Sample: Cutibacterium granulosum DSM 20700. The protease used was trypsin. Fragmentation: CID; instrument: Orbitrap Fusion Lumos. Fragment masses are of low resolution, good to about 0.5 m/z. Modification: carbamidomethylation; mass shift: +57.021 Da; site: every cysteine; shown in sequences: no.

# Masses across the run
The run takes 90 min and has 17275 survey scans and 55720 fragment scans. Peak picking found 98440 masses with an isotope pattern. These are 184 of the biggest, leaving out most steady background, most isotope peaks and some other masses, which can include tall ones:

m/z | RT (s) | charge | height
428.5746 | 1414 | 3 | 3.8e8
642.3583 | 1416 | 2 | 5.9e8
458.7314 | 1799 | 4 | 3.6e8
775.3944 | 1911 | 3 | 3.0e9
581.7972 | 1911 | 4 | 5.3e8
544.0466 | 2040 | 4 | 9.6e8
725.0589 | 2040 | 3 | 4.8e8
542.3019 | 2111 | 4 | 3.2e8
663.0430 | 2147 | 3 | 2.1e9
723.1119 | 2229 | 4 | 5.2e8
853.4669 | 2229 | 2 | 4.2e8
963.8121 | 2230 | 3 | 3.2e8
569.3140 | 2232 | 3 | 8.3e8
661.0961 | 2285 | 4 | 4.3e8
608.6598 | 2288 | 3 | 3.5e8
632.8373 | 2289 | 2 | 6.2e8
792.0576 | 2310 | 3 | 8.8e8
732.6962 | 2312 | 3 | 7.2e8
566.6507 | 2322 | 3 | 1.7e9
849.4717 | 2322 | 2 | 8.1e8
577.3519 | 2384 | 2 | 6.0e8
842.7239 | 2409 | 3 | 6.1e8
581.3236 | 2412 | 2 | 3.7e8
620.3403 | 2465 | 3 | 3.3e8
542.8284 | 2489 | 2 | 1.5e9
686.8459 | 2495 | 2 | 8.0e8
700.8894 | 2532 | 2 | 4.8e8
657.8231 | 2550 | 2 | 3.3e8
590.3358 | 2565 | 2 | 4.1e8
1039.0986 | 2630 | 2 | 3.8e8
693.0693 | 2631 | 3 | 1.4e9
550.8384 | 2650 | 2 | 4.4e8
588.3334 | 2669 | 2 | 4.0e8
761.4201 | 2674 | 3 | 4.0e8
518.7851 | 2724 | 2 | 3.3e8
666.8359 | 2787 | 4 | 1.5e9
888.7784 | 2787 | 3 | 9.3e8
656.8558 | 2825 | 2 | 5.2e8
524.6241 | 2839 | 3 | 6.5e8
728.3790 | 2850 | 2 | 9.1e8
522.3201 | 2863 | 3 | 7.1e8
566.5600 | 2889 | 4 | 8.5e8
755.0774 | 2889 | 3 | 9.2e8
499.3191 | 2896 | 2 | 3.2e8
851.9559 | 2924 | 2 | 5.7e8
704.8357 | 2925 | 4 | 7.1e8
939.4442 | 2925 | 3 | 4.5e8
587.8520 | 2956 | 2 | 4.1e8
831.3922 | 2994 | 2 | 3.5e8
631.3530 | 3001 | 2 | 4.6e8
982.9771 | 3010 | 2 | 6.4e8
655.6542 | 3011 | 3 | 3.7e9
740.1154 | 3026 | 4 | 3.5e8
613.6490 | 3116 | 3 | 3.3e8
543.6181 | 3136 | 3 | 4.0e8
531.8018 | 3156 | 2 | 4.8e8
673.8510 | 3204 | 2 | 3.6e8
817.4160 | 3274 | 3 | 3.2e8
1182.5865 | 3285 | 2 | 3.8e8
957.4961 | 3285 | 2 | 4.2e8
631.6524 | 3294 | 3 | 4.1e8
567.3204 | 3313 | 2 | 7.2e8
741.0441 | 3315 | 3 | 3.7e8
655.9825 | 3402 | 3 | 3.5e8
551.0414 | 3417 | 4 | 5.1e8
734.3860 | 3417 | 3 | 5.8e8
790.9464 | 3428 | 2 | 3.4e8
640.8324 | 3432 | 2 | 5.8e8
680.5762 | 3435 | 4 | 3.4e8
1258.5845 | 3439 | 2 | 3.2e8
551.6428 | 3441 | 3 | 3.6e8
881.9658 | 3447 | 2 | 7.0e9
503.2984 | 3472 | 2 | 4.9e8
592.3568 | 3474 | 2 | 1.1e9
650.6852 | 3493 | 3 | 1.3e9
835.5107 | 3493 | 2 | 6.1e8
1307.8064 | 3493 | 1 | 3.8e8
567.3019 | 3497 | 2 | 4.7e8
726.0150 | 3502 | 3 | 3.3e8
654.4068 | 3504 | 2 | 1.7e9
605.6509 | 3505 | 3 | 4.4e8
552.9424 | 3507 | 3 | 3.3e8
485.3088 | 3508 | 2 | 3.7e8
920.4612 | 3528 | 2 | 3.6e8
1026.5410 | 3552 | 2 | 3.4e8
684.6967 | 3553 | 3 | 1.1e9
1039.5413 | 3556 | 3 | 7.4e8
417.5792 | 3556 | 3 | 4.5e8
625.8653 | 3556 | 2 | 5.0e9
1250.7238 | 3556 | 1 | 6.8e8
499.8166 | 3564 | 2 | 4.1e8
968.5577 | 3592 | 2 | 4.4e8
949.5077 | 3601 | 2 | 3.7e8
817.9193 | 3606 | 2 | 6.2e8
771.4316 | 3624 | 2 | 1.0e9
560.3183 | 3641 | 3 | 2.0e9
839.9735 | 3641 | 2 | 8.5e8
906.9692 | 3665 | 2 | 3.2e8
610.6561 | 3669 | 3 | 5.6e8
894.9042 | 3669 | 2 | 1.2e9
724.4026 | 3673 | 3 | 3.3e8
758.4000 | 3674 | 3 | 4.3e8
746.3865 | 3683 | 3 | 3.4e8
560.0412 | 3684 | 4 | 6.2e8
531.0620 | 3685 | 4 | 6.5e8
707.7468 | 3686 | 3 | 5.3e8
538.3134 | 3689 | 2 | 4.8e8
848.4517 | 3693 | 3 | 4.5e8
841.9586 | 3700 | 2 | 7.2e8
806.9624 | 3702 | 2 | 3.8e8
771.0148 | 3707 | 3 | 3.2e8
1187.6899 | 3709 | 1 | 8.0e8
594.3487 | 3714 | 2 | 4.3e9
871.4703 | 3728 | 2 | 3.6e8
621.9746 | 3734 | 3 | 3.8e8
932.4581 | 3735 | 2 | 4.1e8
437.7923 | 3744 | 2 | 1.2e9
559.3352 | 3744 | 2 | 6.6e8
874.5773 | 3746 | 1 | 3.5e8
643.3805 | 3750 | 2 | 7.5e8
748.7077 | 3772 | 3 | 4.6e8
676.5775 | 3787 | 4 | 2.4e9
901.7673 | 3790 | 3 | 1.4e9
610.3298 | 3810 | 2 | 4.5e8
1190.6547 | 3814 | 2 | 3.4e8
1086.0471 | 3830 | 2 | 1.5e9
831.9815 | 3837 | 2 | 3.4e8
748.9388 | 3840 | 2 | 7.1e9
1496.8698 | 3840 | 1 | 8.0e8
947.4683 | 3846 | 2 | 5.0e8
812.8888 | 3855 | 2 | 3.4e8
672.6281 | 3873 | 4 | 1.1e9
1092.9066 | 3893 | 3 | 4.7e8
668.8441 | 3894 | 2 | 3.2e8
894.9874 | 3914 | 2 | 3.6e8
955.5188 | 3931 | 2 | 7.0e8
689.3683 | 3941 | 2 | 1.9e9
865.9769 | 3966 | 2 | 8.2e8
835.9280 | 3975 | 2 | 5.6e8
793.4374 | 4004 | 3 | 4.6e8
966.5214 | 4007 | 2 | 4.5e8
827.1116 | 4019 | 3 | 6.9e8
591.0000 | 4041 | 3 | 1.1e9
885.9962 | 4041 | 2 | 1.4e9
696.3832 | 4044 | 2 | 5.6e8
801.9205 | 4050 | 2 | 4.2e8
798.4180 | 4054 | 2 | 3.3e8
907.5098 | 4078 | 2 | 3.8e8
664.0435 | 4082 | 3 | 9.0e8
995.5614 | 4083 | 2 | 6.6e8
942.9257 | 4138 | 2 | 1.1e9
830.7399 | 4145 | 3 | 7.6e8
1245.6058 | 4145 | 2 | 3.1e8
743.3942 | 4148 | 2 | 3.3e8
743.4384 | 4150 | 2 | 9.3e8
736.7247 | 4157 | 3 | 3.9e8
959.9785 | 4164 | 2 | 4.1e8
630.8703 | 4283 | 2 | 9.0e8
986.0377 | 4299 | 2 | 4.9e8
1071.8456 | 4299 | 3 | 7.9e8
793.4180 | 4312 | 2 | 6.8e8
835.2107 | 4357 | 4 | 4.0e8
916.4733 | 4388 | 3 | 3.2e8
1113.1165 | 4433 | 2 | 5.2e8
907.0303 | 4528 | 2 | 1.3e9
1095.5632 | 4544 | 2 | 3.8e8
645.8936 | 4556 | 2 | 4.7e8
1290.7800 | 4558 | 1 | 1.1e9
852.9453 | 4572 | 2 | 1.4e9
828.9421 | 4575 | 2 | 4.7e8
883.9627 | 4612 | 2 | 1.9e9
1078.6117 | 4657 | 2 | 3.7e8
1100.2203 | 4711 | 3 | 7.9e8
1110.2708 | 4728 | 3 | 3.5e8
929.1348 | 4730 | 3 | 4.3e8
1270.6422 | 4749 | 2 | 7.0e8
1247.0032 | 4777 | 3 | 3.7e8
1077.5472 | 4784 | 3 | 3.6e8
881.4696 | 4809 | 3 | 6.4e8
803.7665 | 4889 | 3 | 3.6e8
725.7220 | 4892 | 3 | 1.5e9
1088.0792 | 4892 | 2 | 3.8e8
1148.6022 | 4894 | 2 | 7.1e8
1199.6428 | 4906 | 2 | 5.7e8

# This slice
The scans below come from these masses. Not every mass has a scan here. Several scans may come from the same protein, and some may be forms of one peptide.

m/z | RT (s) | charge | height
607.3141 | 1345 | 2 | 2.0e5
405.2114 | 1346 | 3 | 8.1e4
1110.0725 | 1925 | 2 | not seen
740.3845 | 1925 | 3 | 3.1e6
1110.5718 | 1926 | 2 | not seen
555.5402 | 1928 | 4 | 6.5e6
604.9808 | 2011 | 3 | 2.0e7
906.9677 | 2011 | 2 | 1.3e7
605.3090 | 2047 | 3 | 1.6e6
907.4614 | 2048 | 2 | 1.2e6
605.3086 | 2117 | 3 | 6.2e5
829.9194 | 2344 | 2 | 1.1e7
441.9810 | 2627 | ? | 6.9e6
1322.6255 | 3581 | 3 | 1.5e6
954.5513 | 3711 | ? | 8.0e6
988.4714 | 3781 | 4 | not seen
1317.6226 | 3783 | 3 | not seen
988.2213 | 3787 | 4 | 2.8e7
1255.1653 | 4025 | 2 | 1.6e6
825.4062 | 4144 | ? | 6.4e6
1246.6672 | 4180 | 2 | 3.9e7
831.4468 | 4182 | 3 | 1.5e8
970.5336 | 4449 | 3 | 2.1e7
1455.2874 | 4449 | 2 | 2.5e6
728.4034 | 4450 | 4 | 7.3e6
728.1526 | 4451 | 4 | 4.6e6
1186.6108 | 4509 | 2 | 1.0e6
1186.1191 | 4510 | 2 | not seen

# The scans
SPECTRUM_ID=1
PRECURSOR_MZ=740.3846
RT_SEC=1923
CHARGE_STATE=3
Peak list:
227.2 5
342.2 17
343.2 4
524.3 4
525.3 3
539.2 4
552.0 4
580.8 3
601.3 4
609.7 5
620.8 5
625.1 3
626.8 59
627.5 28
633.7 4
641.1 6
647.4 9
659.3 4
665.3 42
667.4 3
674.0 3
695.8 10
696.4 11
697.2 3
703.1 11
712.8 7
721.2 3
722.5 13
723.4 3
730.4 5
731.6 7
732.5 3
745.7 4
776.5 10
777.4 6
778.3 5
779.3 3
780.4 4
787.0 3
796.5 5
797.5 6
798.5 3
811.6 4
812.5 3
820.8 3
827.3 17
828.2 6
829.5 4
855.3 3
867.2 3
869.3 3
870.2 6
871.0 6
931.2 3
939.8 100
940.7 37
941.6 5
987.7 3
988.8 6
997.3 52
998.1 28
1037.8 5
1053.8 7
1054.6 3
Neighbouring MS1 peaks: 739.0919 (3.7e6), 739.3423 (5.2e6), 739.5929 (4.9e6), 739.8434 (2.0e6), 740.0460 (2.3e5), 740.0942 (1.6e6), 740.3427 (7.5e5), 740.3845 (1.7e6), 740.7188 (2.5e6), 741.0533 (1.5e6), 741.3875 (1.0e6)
Peptide call: ILDPQYVGKEHYETATQVK
Reliability: confident, 99%
Explained peaks:
227.2,b2
342.2,b3
626.8,y16³⁺
647.4,y6
665.3,y17³⁺
667.4,y11²⁺
695.8,y12²⁺
703.1,y18³⁺
722.5,b12²⁺
730.4,b6
745.7,y13²⁺
776.5,y7
777.4,y7 isotope
787.0,b13²⁺
827.3,y14²⁺
829.5,b7
939.8,y16²⁺
997.3,y17²⁺

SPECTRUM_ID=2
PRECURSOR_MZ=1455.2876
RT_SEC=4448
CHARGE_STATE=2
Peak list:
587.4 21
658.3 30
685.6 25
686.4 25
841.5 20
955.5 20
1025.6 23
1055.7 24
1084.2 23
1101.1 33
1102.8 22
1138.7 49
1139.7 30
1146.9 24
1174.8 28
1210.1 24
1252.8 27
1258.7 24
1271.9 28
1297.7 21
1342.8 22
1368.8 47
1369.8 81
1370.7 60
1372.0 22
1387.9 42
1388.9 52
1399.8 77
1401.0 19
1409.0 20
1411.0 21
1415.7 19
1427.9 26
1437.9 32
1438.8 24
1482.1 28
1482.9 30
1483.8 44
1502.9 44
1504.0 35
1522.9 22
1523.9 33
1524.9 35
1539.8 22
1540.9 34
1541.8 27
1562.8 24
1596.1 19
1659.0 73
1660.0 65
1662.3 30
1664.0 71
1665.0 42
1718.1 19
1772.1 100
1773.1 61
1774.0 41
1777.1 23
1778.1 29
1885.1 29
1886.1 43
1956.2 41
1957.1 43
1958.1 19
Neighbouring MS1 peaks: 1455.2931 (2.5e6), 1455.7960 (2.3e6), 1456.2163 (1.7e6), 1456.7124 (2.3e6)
Peptide call: NKELQDIIAILGVDELSEEDKVIVAR
Reliability: fairly confident, 90%
Explained peaks:
685.6,y6
841.5,b7
1025.6,b9
1055.7,b19²⁺
1138.7,b10
1139.7,b10 isotope
1258.7,y11
1369.8,y12-H2O
1370.7,y12-H2O isotope
1387.9,y12
1502.9,y13
1504.0,y13 isotope
1522.9,b14
1659.0,y15
1660.0,y15 isotope
1772.1,y16
1773.1,y16 isotope
1885.1,y17
1956.2,y18
1957.1,y18 isotope

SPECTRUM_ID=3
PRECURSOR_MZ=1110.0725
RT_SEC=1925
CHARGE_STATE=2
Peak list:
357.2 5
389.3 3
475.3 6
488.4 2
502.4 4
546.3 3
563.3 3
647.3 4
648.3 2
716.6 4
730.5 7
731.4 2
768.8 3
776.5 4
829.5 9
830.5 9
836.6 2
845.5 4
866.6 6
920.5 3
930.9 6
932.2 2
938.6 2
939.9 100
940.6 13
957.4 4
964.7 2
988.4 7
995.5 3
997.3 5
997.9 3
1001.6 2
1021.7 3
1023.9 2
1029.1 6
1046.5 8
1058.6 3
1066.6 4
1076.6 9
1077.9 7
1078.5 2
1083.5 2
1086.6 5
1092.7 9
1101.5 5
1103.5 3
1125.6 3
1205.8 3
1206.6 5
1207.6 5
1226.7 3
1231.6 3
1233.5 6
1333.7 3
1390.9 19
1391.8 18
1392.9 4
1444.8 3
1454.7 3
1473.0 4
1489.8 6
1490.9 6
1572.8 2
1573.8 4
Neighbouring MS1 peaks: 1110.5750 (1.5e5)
The same neutral mass as scan 1, in a different charge state and at about the same time. The peaks in common include that scan's b6, b7, y6 and y7.
Peptide call: ILDPQYVGKEHYETATQVK
Reliability: confident, 99%
Explained peaks:
475.3,y4
546.3,y5
647.3,y6
730.5,b6
731.4,b6 isotope
776.5,y7
829.5,b7
939.9,y16²⁺ or y8
1058.6,y9-H2O
1076.6,y9
1125.6,b10-H2O
1205.8,y10
1333.7,y11
1390.9,y12
1391.8,y12 isotope
1489.8,y13
1490.9,y13 isotope
1572.8,b13

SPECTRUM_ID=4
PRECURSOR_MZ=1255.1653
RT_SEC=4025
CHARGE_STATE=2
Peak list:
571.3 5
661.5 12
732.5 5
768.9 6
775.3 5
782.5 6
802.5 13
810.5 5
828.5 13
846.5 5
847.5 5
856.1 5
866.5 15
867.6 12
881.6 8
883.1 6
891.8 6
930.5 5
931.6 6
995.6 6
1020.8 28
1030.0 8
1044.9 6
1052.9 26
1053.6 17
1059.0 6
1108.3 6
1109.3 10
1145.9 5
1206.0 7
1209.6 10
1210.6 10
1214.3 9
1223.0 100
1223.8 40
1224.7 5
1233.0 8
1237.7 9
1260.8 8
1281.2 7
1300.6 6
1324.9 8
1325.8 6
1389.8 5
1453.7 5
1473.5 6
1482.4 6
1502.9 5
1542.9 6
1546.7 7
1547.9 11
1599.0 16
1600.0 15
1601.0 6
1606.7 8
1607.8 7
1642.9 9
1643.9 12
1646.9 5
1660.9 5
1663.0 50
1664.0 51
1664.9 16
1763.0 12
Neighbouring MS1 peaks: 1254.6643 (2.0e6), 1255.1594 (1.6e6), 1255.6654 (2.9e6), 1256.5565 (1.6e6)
Peptide call: FTGVPGSTVPIKDTIEGFQM[+15.9949]IVR picked at isotope +1
Reliability: leaning, 80%
Not ruled out: FTGVPGSTVPIKDTIEGFQ[+0.9840]M[+15.9949]IVR - doubtful, 5%
The 1 Da shift has two readings: isotope or deamidation.
Explained peaks (top candidate):
828.5,b9-H2O
846.5,b9
866.5,y7
881.6,y15²⁺
995.6,y8
1209.6,y10
1324.9,y11
1325.8,y11 isotope
1547.9,y13-H2O
1642.9,b16
1663.0,y14
1664.0,y14 isotope

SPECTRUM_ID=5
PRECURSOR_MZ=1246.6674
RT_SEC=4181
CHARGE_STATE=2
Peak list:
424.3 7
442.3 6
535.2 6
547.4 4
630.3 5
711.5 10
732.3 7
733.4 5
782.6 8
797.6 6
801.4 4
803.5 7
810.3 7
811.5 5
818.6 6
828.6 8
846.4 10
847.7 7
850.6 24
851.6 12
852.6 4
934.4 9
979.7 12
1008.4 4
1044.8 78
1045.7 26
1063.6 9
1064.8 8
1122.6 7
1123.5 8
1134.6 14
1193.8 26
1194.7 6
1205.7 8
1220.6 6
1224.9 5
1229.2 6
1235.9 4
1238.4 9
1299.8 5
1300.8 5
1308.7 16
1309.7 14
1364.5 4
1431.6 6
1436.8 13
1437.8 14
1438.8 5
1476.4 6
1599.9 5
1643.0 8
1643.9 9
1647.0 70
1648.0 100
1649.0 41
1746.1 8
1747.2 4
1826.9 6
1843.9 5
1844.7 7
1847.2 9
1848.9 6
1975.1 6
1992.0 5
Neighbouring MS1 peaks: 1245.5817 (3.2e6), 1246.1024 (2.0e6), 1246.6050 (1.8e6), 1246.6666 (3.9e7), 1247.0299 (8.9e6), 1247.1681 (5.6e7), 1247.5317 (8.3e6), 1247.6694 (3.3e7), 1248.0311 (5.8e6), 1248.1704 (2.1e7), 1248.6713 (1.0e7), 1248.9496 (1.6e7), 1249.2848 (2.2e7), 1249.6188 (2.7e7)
Peptide call: FTGVPGSTVPIKDTIEGFQMIVR
Reliability: confident, 99%
Explained peaks:
818.6,a9
828.6,b9-H2O
846.4,b9
850.6,y7
851.6,y7 isotope
979.7,y8
1044.8,y19²⁺
1122.6,y21²⁺
1193.8,y10
1194.7,y10 isotope
1299.8,b13
1300.8,b13 isotope
1308.7,y11
1309.7,y11 isotope
1436.8,y12
1437.8,y12 isotope
1643.0,b16
1643.9,b16 isotope
1647.0,y14
1746.1,y15
1747.2,y15 isotope
1847.2,y16
1975.1,b19

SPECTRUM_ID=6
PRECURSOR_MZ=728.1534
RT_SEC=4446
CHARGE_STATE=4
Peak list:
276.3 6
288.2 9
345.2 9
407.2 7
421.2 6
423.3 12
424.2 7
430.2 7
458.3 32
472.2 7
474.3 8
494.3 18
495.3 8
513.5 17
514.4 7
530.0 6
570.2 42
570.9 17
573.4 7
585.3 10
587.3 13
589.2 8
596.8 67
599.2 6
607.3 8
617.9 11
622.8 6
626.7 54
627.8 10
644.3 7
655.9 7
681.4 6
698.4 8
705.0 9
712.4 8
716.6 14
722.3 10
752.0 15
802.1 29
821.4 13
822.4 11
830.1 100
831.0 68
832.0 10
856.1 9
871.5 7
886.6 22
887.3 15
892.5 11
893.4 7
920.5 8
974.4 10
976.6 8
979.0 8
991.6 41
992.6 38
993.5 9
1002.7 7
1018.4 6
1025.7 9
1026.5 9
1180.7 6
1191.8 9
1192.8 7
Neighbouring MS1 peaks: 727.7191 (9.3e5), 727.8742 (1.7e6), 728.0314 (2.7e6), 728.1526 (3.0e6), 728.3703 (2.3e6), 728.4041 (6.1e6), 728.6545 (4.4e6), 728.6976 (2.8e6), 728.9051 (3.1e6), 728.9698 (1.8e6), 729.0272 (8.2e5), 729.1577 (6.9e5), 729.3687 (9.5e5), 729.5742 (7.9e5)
Peptide call: NKELQDIIAILGVDELSEEDKVIVAR
Reliability: fairly confident, 90%
Explained peaks:
345.2,y3
421.2,b7²⁺
458.3,y4
513.5,b9²⁺
530.0,y9²⁺
570.2,b10²⁺
573.4,y10²⁺
626.7,b11²⁺
752.0,y13²⁺
830.1,y15²⁺
856.1,b23³⁺
886.6,y16²⁺
1025.7,b9

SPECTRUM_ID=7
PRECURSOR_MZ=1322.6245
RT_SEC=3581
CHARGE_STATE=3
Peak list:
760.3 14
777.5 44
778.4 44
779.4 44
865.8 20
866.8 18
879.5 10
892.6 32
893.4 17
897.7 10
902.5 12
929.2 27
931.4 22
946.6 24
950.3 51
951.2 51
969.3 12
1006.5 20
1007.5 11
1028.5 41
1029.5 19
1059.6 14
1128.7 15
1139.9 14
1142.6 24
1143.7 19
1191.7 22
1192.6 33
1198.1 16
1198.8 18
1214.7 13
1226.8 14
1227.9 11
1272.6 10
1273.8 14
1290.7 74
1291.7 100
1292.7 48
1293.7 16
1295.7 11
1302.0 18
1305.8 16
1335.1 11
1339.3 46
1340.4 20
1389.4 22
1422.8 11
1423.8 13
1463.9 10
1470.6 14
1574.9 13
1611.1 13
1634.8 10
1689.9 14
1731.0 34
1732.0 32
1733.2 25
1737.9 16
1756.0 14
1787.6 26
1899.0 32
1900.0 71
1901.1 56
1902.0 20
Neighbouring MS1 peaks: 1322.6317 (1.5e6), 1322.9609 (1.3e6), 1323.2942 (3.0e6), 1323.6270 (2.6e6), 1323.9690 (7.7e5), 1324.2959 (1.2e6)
Peptide call: GHSITSM[+15.9949]QAVYVPADDYTDPAPATTFAHLDATTELSR
Reliability: fairly confident, 90%
Explained peaks:
760.3,y21³⁺ or y7-NH3
777.5,y7
892.6,y8
893.4,y8 isotope
950.3,y18²⁺
1028.5,b10
1029.5,b10 isotope
1128.7,y31³⁺
1139.9,y21²⁺
1142.6,y10
1143.7,y10 isotope
1191.7,b11
1198.1,b34³⁺
1272.6,b12-H2O
1290.7,b12
1731.0,y16
1787.6,b34-H2O²⁺
1899.0,y18

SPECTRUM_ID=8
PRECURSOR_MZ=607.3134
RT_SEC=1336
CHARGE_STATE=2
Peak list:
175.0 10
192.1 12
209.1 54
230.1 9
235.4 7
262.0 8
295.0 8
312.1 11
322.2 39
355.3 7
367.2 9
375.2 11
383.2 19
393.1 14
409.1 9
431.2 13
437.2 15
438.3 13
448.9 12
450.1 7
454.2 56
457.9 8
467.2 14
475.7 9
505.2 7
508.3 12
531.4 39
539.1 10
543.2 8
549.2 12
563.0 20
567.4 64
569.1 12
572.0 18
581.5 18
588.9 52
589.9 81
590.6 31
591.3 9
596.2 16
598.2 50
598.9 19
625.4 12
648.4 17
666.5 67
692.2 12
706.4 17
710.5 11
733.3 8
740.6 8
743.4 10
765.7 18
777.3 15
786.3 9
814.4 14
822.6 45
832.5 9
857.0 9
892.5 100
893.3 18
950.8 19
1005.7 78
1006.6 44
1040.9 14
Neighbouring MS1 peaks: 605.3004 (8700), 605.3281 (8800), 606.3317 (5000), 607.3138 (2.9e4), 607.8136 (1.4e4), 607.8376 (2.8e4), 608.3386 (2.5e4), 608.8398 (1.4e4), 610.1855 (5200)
Peptide call: AHLDATTELSR
Reliability: confident, 99%
Explained peaks:
175.0,y1
209.1,b2
262.0,y2
322.2,b3
375.2,y3
437.2,b4
508.3,b5
572.0,y10²⁺
598.2,parent-H2O²⁺
706.4,y6
777.3,y7
892.5,y8
1005.7,y9
1006.6,y9 isotope

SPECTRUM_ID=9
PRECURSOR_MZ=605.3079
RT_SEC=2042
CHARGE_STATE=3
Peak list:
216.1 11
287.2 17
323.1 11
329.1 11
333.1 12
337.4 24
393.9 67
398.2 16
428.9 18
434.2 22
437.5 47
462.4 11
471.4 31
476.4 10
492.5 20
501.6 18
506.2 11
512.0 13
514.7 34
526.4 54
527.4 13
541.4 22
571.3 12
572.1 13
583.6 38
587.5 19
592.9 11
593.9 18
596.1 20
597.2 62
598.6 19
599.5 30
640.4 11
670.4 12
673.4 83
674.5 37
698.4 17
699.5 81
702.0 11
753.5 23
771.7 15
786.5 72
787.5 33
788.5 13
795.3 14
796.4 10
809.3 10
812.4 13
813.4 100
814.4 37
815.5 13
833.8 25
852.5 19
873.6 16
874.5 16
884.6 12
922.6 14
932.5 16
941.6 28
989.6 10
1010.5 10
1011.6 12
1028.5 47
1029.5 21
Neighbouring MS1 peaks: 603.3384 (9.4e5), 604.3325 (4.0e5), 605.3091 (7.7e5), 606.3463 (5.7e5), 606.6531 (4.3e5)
Peptide call: RIQQFLSQN[+0.9840]TYTGEK
Reliability: fairly confident, 85%
Not ruled out: RIQQFLSQ[+0.9840]NTYTGEK - doubtful, 10%
These differ only in where the modification sits.
Explained peaks (top candidate):
333.1,y3
337.4,b5²⁺
393.9,b6²⁺
398.2,b3 or y7-H2O²⁺
434.2,y4
437.5,b7²⁺
471.4,y8²⁺
492.5,b8-H2O²⁺
501.6,b8²⁺
514.7,y9²⁺
526.4,b4
527.4,b4 isotope
571.3,y10²⁺
597.2,y5
599.5,parent-H2O³⁺
673.4,b5
674.5,b5 isotope
698.4,y6
786.5,b6
787.5,b6 isotope
813.4,y7
814.4,y7 isotope
873.6,b7
941.6,y8
1028.5,y9
1029.5,y9 isotope

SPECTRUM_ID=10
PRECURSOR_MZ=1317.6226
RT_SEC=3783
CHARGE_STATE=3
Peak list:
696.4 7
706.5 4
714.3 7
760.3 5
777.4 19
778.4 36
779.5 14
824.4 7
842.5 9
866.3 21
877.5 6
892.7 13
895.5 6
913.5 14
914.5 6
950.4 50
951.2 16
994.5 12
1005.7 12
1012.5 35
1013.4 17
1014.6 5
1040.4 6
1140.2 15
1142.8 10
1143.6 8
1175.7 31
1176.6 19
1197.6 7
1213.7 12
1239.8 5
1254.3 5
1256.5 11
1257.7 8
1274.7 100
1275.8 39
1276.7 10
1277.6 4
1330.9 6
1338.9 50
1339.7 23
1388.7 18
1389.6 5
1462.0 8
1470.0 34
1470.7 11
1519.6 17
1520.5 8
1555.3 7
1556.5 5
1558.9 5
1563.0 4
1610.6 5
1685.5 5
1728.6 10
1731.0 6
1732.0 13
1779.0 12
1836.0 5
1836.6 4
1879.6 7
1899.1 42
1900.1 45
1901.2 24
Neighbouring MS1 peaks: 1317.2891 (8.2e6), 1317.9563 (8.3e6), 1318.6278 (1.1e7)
Peptide call: unidentified

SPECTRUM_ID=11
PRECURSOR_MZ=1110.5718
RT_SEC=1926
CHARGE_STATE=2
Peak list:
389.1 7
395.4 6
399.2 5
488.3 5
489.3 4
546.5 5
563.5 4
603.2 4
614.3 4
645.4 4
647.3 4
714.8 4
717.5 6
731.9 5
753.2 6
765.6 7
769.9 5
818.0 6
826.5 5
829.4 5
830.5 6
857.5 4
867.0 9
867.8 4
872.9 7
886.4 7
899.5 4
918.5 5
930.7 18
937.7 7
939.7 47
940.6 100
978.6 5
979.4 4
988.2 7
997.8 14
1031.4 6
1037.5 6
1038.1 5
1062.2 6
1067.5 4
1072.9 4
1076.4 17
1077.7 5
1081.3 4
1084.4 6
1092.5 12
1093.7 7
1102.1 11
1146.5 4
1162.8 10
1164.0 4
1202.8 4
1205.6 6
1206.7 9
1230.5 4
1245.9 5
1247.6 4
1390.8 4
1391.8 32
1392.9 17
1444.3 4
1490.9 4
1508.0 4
Peptide call: ILDPQYVGKEHYETATQ[+0.9840]VK
Reliability: fairly confident, 85%
Explained peaks:
829.4,b7
886.4,b8
939.7,y16²⁺
940.6,y8
997.8,y17²⁺
1077.7,y9
1206.7,y10
1391.8,y12
1392.9,y12 isotope
1490.9,y13

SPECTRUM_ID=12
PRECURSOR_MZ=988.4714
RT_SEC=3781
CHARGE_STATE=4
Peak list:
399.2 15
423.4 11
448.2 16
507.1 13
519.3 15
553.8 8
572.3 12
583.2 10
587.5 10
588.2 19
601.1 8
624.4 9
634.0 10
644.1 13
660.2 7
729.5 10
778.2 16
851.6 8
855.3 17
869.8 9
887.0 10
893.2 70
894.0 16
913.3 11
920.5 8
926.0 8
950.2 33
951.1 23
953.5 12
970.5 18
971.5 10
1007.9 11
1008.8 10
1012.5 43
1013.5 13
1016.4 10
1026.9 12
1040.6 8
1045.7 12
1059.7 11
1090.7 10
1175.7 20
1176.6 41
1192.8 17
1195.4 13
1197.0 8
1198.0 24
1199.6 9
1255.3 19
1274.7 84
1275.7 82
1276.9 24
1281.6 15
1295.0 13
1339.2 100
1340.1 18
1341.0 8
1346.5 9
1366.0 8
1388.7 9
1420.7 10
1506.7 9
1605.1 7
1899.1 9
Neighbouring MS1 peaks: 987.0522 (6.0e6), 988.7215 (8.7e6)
Peptide call: no peptide assigned

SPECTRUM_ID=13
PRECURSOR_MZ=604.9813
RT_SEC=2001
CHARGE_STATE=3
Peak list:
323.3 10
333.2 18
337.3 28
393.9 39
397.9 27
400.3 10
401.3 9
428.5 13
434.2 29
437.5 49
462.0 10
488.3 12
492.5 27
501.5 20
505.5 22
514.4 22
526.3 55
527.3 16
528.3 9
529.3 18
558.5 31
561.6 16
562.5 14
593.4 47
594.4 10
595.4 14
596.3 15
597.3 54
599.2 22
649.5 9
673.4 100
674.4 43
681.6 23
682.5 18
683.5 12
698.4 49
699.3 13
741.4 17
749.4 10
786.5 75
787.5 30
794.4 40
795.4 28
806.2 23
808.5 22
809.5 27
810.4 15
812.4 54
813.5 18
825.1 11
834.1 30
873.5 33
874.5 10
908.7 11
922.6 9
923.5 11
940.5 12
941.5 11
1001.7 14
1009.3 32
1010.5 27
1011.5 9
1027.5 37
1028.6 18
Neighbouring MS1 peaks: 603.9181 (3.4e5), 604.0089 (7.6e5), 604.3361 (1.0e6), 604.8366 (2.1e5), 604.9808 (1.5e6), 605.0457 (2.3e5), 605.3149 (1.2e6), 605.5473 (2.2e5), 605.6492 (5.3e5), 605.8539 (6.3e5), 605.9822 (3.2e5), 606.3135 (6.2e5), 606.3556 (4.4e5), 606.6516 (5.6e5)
Compared with scan 9, the neutral mass is about 0.98 Da lighter. The peaks in common include scan 9's b7, b7²⁺, b8²⁺, y3, y4, y5, y6 and y9²⁺.
Peptide call: RIQQFLSQNTYTGEK
Reliability: confident, 99%
Explained peaks:
333.2,y3
337.3,b5²⁺
393.9,b6²⁺
434.2,y4
437.5,b7²⁺
501.5,b8²⁺
514.4,y9²⁺
526.3,b4
527.3,b4 isotope
558.5,b9²⁺
597.3,y5
599.2,parent-H2O³⁺
673.4,b5
674.4,b5 isotope
698.4,y6
699.3,y6 isotope
786.5,b6
787.5,b6 isotope
812.4,y7
813.5,y7 isotope
834.1,b14²⁺
873.5,b7
874.5,b7 isotope
940.5,y8
1027.5,y9
1028.6,y9 isotope

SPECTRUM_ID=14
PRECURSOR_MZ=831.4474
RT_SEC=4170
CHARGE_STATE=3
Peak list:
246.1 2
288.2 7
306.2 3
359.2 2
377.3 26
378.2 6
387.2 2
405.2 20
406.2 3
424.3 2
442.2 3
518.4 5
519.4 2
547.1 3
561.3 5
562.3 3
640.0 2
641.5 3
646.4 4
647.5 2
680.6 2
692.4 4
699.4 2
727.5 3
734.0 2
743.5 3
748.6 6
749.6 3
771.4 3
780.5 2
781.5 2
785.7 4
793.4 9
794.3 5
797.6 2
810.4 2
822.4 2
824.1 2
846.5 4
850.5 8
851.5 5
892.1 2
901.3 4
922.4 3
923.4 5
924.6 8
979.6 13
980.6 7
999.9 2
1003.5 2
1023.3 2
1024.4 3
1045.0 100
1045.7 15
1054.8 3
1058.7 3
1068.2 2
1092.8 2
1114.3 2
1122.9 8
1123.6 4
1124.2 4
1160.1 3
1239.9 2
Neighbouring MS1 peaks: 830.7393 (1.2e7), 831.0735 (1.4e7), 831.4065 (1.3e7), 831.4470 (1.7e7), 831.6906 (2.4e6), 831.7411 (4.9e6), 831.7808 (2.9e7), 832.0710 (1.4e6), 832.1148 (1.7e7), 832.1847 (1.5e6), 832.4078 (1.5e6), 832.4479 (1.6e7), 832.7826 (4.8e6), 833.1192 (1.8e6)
The same neutral mass as scan 5, in a different charge state and at about the same time. Shared peaks include scan 5's b9, y8, y19²⁺ and y21²⁺.
Peptide call: FTGVPGSTVPIKDTIEGFQMIVR
Reliability: confident, 99%
Explained peaks:
288.2,b3-H2O
306.2,b3
377.3,a4
405.2,b4
406.2,b4 isotope
518.4,y4
519.4,y4 isotope
793.4,y6
794.3,y6 isotope
824.1,y14²⁺
846.5,b9
979.6,y8
980.6,y8 isotope
1045.0,y19²⁺
1122.9,y21²⁺

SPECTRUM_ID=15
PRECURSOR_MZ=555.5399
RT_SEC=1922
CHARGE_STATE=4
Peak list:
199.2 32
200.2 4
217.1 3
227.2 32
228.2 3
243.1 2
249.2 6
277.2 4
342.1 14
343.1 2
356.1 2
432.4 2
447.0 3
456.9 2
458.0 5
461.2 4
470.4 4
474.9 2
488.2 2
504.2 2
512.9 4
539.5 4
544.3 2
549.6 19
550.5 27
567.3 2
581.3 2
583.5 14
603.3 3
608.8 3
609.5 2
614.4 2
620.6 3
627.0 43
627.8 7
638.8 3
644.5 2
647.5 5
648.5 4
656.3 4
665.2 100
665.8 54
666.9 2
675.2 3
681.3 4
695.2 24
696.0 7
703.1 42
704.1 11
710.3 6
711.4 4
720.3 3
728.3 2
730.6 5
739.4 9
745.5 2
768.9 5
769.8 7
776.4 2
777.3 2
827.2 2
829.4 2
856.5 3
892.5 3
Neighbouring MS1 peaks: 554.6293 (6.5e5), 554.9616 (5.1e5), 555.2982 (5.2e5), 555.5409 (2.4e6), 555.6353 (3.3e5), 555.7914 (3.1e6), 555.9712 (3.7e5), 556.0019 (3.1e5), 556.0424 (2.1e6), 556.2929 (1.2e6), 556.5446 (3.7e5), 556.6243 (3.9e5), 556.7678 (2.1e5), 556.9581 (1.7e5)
The same neutral mass as scan 3, in a different charge state and at about the same time. The peaks in common include that scan's b6, y6 and y7.
Peptide call: ILDPQYVGKEHYETATQVK
Reliability: confident, 99%
Explained peaks:
199.2,a2
227.2,b2
342.1,b3
550.5,b5-NH3
567.3,b5
627.0,y16³⁺
647.5,y6
665.2,y17³⁺
703.1,y18³⁺
730.6,b6
776.4,y7
827.2,y14²⁺

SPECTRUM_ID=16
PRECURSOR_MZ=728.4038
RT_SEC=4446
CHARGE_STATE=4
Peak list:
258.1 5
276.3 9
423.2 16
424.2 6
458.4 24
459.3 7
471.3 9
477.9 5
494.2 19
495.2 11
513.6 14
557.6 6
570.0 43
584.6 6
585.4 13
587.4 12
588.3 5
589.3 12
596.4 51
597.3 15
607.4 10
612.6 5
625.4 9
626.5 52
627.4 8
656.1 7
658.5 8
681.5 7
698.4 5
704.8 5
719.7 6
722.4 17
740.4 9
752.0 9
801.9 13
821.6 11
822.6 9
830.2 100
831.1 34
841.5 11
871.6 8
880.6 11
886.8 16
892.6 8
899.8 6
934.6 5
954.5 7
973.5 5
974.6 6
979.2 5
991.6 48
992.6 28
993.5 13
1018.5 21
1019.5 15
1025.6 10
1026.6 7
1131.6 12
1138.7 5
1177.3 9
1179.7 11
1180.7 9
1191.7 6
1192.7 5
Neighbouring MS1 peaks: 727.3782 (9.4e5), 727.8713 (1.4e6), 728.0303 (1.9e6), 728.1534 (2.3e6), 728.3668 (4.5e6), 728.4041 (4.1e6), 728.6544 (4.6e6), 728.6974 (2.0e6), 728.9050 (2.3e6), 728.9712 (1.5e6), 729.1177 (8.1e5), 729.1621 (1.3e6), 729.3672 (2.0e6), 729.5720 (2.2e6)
Peptide call: NKELQDIIAILGVDELSEEDKVIVAR picked at isotope +1
Reliability: fairly confident, 90%
Explained peaks:
458.4,y4
459.3,y4 isotope
477.9,b8²⁺
513.6,b9²⁺
570.0,b10²⁺
585.4,a5 or y16-H2O³⁺
596.4,b5-NH3
597.3,b5-NH3 isotope
626.5,b11²⁺
752.0,y13²⁺
801.9,y14²⁺
830.2,y15²⁺
841.5,b7
886.8,y16²⁺
954.5,b8
1025.6,b9
1026.6,b9 isotope
1138.7,b10
1177.3,b21²⁺

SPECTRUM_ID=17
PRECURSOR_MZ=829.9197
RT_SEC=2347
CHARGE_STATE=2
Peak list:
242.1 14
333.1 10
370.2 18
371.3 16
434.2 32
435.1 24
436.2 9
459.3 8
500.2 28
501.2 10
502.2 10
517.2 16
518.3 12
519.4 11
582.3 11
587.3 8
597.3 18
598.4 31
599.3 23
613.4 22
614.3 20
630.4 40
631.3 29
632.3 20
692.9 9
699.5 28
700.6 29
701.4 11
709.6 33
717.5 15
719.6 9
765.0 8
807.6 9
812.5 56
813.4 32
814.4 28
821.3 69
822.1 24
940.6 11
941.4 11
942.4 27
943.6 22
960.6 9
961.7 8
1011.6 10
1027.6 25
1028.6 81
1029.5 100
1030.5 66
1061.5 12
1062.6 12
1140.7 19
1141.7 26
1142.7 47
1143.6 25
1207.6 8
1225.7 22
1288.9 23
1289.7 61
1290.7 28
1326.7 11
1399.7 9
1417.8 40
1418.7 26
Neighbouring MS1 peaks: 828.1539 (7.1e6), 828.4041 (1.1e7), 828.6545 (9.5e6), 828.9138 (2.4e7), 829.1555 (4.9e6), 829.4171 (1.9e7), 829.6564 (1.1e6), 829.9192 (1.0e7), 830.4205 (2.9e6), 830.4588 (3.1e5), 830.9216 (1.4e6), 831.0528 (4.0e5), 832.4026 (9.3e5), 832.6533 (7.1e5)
Peptide call: IQQFLSQN[+0.9840]TYTGEK picked at isotope +1
Reliability: leaning, 75%
Not ruled out: IQQFLSQ[+0.9840]NTYTGEK picked at isotope +1 - doubtful, 15%
Explained peaks (top candidate):
242.1,b2
333.1,y3
370.2,b3
434.2,y4
500.2,b4-NH3
501.2,b4-NH3 isotope
517.2,b4
597.3,y5
613.4,b5-NH3
630.4,b5
699.5,b6-H2O
717.5,b6
813.4,y7
821.3,parent-NH3²⁺
942.4,b8-H2O
960.6,b8
1028.6,y9
1061.5,b9
1141.7,y10
1207.6,b10-NH3
1288.9,y11
1399.7,y12-NH3

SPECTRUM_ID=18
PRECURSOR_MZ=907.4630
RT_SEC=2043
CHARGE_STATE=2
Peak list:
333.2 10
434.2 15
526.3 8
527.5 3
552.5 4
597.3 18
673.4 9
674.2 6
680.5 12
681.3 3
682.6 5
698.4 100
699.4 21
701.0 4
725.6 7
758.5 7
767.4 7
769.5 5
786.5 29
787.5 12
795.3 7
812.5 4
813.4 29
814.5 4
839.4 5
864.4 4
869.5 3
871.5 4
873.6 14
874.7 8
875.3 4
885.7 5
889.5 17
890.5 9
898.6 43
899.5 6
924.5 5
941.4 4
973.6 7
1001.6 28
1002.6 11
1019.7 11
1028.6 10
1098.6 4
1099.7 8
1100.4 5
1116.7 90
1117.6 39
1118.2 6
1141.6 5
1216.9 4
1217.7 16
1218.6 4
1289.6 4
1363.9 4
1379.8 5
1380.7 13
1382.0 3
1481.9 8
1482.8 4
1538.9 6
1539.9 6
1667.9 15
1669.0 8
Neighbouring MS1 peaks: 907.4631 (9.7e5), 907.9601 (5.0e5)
Same neutral mass as scan 9, at another charge and at about the same time. Shared peaks include that scan's b7, y3, y4, y5, y6, y7, y8 and y9.
Peptide call: RIQQFLSQN[+0.9840]TYTGEK
Reliability: confident, 99%
Explained peaks:
333.2,y3
434.2,y4
526.3,b4
527.5,b4 isotope
597.3,y5
673.4,b5
680.5,y6-H2O
698.4,y6
699.4,y6 isotope
758.5,a6
769.5,b6-NH3
786.5,b6
787.5,b6 isotope
795.3,y7-H2O
813.4,y7
814.5,y7 isotope
873.6,b7
874.7,b7 isotope
898.6,parent-H2O²⁺
924.5,y8-NH3
941.4,y8
973.6,a8
1001.6,b8
1002.6,b8 isotope
1028.6,y9
1098.6,b9-H2O
1099.7,b9-NH3
1116.7,b9
1117.6,b9 isotope
1141.6,y10
1217.7,b10
1218.6,b10 isotope
1363.9,b11-NH3
1380.7,b11
1481.9,b12
1482.8,b12 isotope
1538.9,b13
1539.9,b13 isotope
1667.9,b14
1669.0,b14 isotope

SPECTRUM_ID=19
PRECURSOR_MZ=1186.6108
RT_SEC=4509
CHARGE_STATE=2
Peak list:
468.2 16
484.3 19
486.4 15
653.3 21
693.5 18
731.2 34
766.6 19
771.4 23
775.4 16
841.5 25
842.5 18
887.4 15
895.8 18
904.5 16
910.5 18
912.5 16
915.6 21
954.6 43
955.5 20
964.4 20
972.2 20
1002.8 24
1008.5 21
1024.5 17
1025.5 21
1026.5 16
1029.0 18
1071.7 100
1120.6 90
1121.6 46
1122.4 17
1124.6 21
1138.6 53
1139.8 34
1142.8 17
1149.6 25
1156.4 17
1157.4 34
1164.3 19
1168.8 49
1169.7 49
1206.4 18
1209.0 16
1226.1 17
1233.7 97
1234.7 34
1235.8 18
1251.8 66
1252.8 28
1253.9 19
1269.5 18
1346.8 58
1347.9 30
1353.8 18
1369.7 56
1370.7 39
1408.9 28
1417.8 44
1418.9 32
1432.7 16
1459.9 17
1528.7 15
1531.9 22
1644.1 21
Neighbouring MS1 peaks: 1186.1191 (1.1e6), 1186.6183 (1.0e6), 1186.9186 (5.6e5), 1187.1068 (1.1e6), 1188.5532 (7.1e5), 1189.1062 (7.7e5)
Peptide call: N[+0.9840]KELQDIIAILGVDELSEEDK
Reliability: leaning, 70%
Not ruled out: NKELQ[+0.9840]DIIAILGVDELSEEDK - doubtful, 10%
These differ only in where the modification sits.
Explained peaks (top candidate):
486.4,b4
842.5,b7
964.4,y8
1120.6,y10
1121.6,y10 isotope
1233.7,y11
1234.7,y11 isotope
1252.8,b11
1253.9,b11 isotope
1346.8,y12
1347.9,y12 isotope
1408.9,b13
1417.8,y13
1418.9,y13 isotope
1644.1,y15

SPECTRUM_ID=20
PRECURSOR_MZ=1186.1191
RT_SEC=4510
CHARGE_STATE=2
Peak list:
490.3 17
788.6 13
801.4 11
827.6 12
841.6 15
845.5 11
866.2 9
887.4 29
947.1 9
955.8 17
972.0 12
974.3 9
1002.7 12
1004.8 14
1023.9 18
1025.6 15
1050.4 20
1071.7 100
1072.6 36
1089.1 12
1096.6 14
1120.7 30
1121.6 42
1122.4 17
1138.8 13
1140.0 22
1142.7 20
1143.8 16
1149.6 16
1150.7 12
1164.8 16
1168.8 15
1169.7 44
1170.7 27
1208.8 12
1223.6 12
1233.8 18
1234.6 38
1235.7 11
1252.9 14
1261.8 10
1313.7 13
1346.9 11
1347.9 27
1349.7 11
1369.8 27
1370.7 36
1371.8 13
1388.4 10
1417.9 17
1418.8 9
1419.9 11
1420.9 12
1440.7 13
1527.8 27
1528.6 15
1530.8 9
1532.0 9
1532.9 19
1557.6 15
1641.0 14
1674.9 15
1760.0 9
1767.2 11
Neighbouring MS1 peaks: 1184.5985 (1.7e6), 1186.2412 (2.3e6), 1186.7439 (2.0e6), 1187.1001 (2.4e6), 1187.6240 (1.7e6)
Compared with scan 2, this peptide measures about 538.34 Da lighter. The peaks in common include scan 2's b7, b9 and b10. Shifted by that mass: that scan's y15 to 1120.7 (y10 here), y16 to 1233.8 (y11 here), y17 to 1346.9 (y12 here), y18 to 1417.9 (y13 here).
Peptide call: NKELQDIIAILGVDELSEEDK
Reliability: fairly confident, 90%
Explained peaks:
841.6,b7
1025.6,b9
1120.7,y10
1138.8,b10
1233.8,y11
1346.9,y12
1417.9,y13
1418.8,y13 isotope
1530.8,y14
1532.0,y14 isotope

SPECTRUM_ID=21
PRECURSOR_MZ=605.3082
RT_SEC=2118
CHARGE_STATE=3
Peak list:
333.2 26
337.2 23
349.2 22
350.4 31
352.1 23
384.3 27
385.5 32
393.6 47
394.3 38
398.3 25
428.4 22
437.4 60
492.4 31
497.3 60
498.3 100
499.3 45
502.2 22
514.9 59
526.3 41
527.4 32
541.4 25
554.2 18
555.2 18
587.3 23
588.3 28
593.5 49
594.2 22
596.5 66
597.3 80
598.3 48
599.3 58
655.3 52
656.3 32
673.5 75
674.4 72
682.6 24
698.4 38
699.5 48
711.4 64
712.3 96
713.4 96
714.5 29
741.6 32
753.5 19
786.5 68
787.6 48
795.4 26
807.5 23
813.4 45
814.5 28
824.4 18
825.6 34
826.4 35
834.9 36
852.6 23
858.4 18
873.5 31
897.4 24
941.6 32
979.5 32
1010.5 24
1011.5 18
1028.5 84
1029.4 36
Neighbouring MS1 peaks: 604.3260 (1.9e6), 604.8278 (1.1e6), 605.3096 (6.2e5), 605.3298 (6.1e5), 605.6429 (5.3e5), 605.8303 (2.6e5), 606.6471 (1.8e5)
Same precursor as scan 9. Shared peaks include scan 9's b7²⁺, y3, y5, y6, y7, y8, y9 and y9²⁺.
Peptide call: RIQQFLSQN[+0.9840]TYTGEK
Reliability: fairly confident, 90%
Explained peaks:
333.2,y3
337.2,b5²⁺
398.3,b3
428.4,b7-H2O²⁺
437.4,b7²⁺
514.9,y9²⁺
526.3,b4
597.3,y5
599.3,parent-H2O³⁺
673.5,b5
698.4,y6
741.6,b12²⁺
786.5,b6
795.4,y7-H2O
813.4,y7
814.5,y7 isotope
873.5,b7
941.6,y8
1010.5,y9-H2O
1011.5,y9-H2O isotope
1028.5,y9
1029.4,y9 isotope

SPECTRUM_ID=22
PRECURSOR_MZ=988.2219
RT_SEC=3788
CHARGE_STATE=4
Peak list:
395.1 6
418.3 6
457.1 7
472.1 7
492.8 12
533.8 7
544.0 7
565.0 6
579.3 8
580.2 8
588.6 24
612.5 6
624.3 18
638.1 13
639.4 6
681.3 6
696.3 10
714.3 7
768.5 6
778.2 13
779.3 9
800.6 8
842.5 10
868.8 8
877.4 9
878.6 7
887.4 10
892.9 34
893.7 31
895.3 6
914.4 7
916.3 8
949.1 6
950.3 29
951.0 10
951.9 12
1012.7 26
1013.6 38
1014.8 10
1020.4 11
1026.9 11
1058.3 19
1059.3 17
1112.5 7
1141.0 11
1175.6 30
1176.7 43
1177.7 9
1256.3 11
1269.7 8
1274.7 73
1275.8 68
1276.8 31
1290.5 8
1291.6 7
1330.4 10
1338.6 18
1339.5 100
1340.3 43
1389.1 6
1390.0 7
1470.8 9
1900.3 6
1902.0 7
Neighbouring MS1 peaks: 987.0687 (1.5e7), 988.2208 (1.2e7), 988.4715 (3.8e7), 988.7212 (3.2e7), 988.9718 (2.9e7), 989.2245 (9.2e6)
Relative to scan 7, the neutral mass is about 15.99 Da lighter. Recurring here: that scan's y18²⁺. Moved by the same mass: scan 7's b10 to 1012.7, b11 to 1175.6, b12 to 1274.7.
Peptide call: GHSITSMQAVYVPADDYTDPAPATTFAHLDATTELSR
Reliability: fairly confident, 90%
Explained peaks:
588.6,b11²⁺
638.1,b12²⁺
696.3,b7-H2O
714.3,b7
842.5,b8
892.9,y25³⁺
950.3,y18²⁺
1012.7,b10
1013.6,y28³⁺
1020.4,b29³⁺
1026.9,b19²⁺
1058.3,y20²⁺
1175.6,b11
1274.7,b12
1275.8,b12 isotope
1290.5,y24²⁺
1338.6,y25²⁺

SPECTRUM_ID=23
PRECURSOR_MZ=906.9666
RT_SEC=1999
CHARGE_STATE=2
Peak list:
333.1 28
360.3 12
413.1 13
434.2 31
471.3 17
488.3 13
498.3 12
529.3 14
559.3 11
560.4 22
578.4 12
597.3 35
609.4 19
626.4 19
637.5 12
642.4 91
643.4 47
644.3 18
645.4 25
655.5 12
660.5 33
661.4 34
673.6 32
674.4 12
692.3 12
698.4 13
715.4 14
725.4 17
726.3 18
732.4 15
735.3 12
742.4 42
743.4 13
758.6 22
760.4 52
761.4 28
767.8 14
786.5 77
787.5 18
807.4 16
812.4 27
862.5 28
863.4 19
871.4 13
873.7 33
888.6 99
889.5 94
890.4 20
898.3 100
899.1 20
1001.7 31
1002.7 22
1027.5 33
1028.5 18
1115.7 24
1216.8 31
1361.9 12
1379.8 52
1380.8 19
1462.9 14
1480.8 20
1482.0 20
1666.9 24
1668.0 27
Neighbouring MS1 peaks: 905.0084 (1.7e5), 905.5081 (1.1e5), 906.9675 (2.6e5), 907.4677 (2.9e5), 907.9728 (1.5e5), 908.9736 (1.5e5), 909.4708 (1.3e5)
The same neutral mass as scan 13, in a different charge state and at about the same time. The peaks in common include scan 13's b6, b7, y3, y4, y5, y6, y7 and y9.
Peptide call: RIQQFLSQNTYTGEK
Reliability: confident, 99%
Explained peaks:
333.1,y3
434.2,y4
498.3,a4
597.3,y5
645.4,a5
655.5,b5-H2O
673.6,b5
674.4,b5 isotope
698.4,y6
758.6,a6
786.5,b6
787.5,b6 isotope
812.4,y7
873.7,b7
898.3,parent-H2O²⁺
1001.7,b8
1002.7,b8 isotope
1027.5,y9
1028.5,y9 isotope
1115.7,b9
1216.8,b10
1379.8,b11
1380.8,b11 isotope
1462.9,b12-H2O
1480.8,b12
1482.0,b12 isotope
1666.9,b14
1668.0,b14 isotope

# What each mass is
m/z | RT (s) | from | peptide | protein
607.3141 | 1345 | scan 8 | AHLDATTELSR | atpD
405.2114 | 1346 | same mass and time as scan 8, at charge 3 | AHLDATTELSR | atpD
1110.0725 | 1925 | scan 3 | ILDPQYVGKEHYETATQVK | atpD
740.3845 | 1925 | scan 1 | ILDPQYVGKEHYETATQVK | atpD
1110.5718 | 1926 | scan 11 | ILDPQYVGKEHYETATQ[+0.9840]VK | atpD
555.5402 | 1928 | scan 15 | ILDPQYVGKEHYETATQVK | atpD
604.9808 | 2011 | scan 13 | RIQQFLSQNTYTGEK | atpD
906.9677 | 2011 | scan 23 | RIQQFLSQNTYTGEK | atpD
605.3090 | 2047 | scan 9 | RIQQFLSQN[+0.9840]TYTGEK (site uncertain) | atpD
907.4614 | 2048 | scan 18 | RIQQFLSQN[+0.9840]TYTGEK | atpD
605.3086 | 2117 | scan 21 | RIQQFLSQN[+0.9840]TYTGEK | atpD
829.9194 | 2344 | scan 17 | IQQFLSQN[+0.9840]TYTGEK picked at isotope +1 (uncertain) | atpD
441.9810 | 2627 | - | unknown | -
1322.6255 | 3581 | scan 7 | GHSITSM[+15.9949]QAVYVPADDYTDPAPATTFAHLDATTELSR | atpD
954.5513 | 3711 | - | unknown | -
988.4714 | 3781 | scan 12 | unknown | -
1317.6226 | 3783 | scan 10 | unknown | -
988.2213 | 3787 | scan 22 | GHSITSMQAVYVPADDYTDPAPATTFAHLDATTELSR | atpD
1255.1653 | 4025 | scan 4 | FTGVPGSTVPIKDTIEGFQM[+15.9949]IVR picked at isotope +1 (uncertain) | atpD
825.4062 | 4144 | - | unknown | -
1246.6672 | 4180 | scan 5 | FTGVPGSTVPIKDTIEGFQMIVR | atpD
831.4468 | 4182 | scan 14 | FTGVPGSTVPIKDTIEGFQMIVR | atpD
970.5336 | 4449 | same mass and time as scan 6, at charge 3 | NKELQDIIAILGVDELSEEDKVIVAR | atpD
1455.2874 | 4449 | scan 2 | NKELQDIIAILGVDELSEEDKVIVAR | atpD
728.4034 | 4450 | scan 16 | NKELQDIIAILGVDELSEEDKVIVAR picked at isotope +1 | atpD
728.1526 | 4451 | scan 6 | NKELQDIIAILGVDELSEEDKVIVAR | atpD
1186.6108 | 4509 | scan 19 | N[+0.9840]KELQDIIAILGVDELSEEDK (uncertain) | atpD, if the peptide is right
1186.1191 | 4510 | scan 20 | NKELQDIIAILGVDELSEEDK | atpD

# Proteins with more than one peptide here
- Scans 1, 2, 3, 4, 5, 6, 7, 8, 9, 11, 13, 14, 15, 16, 17, 18, 20, 21, 22 and 23: 8 peptides of ATP synthase subunit beta (atpD, U1F213). These scans cover residues 308-344, 364-382, 388-413 and 416-453 of its 484 residues. Scan 19 may belong here too.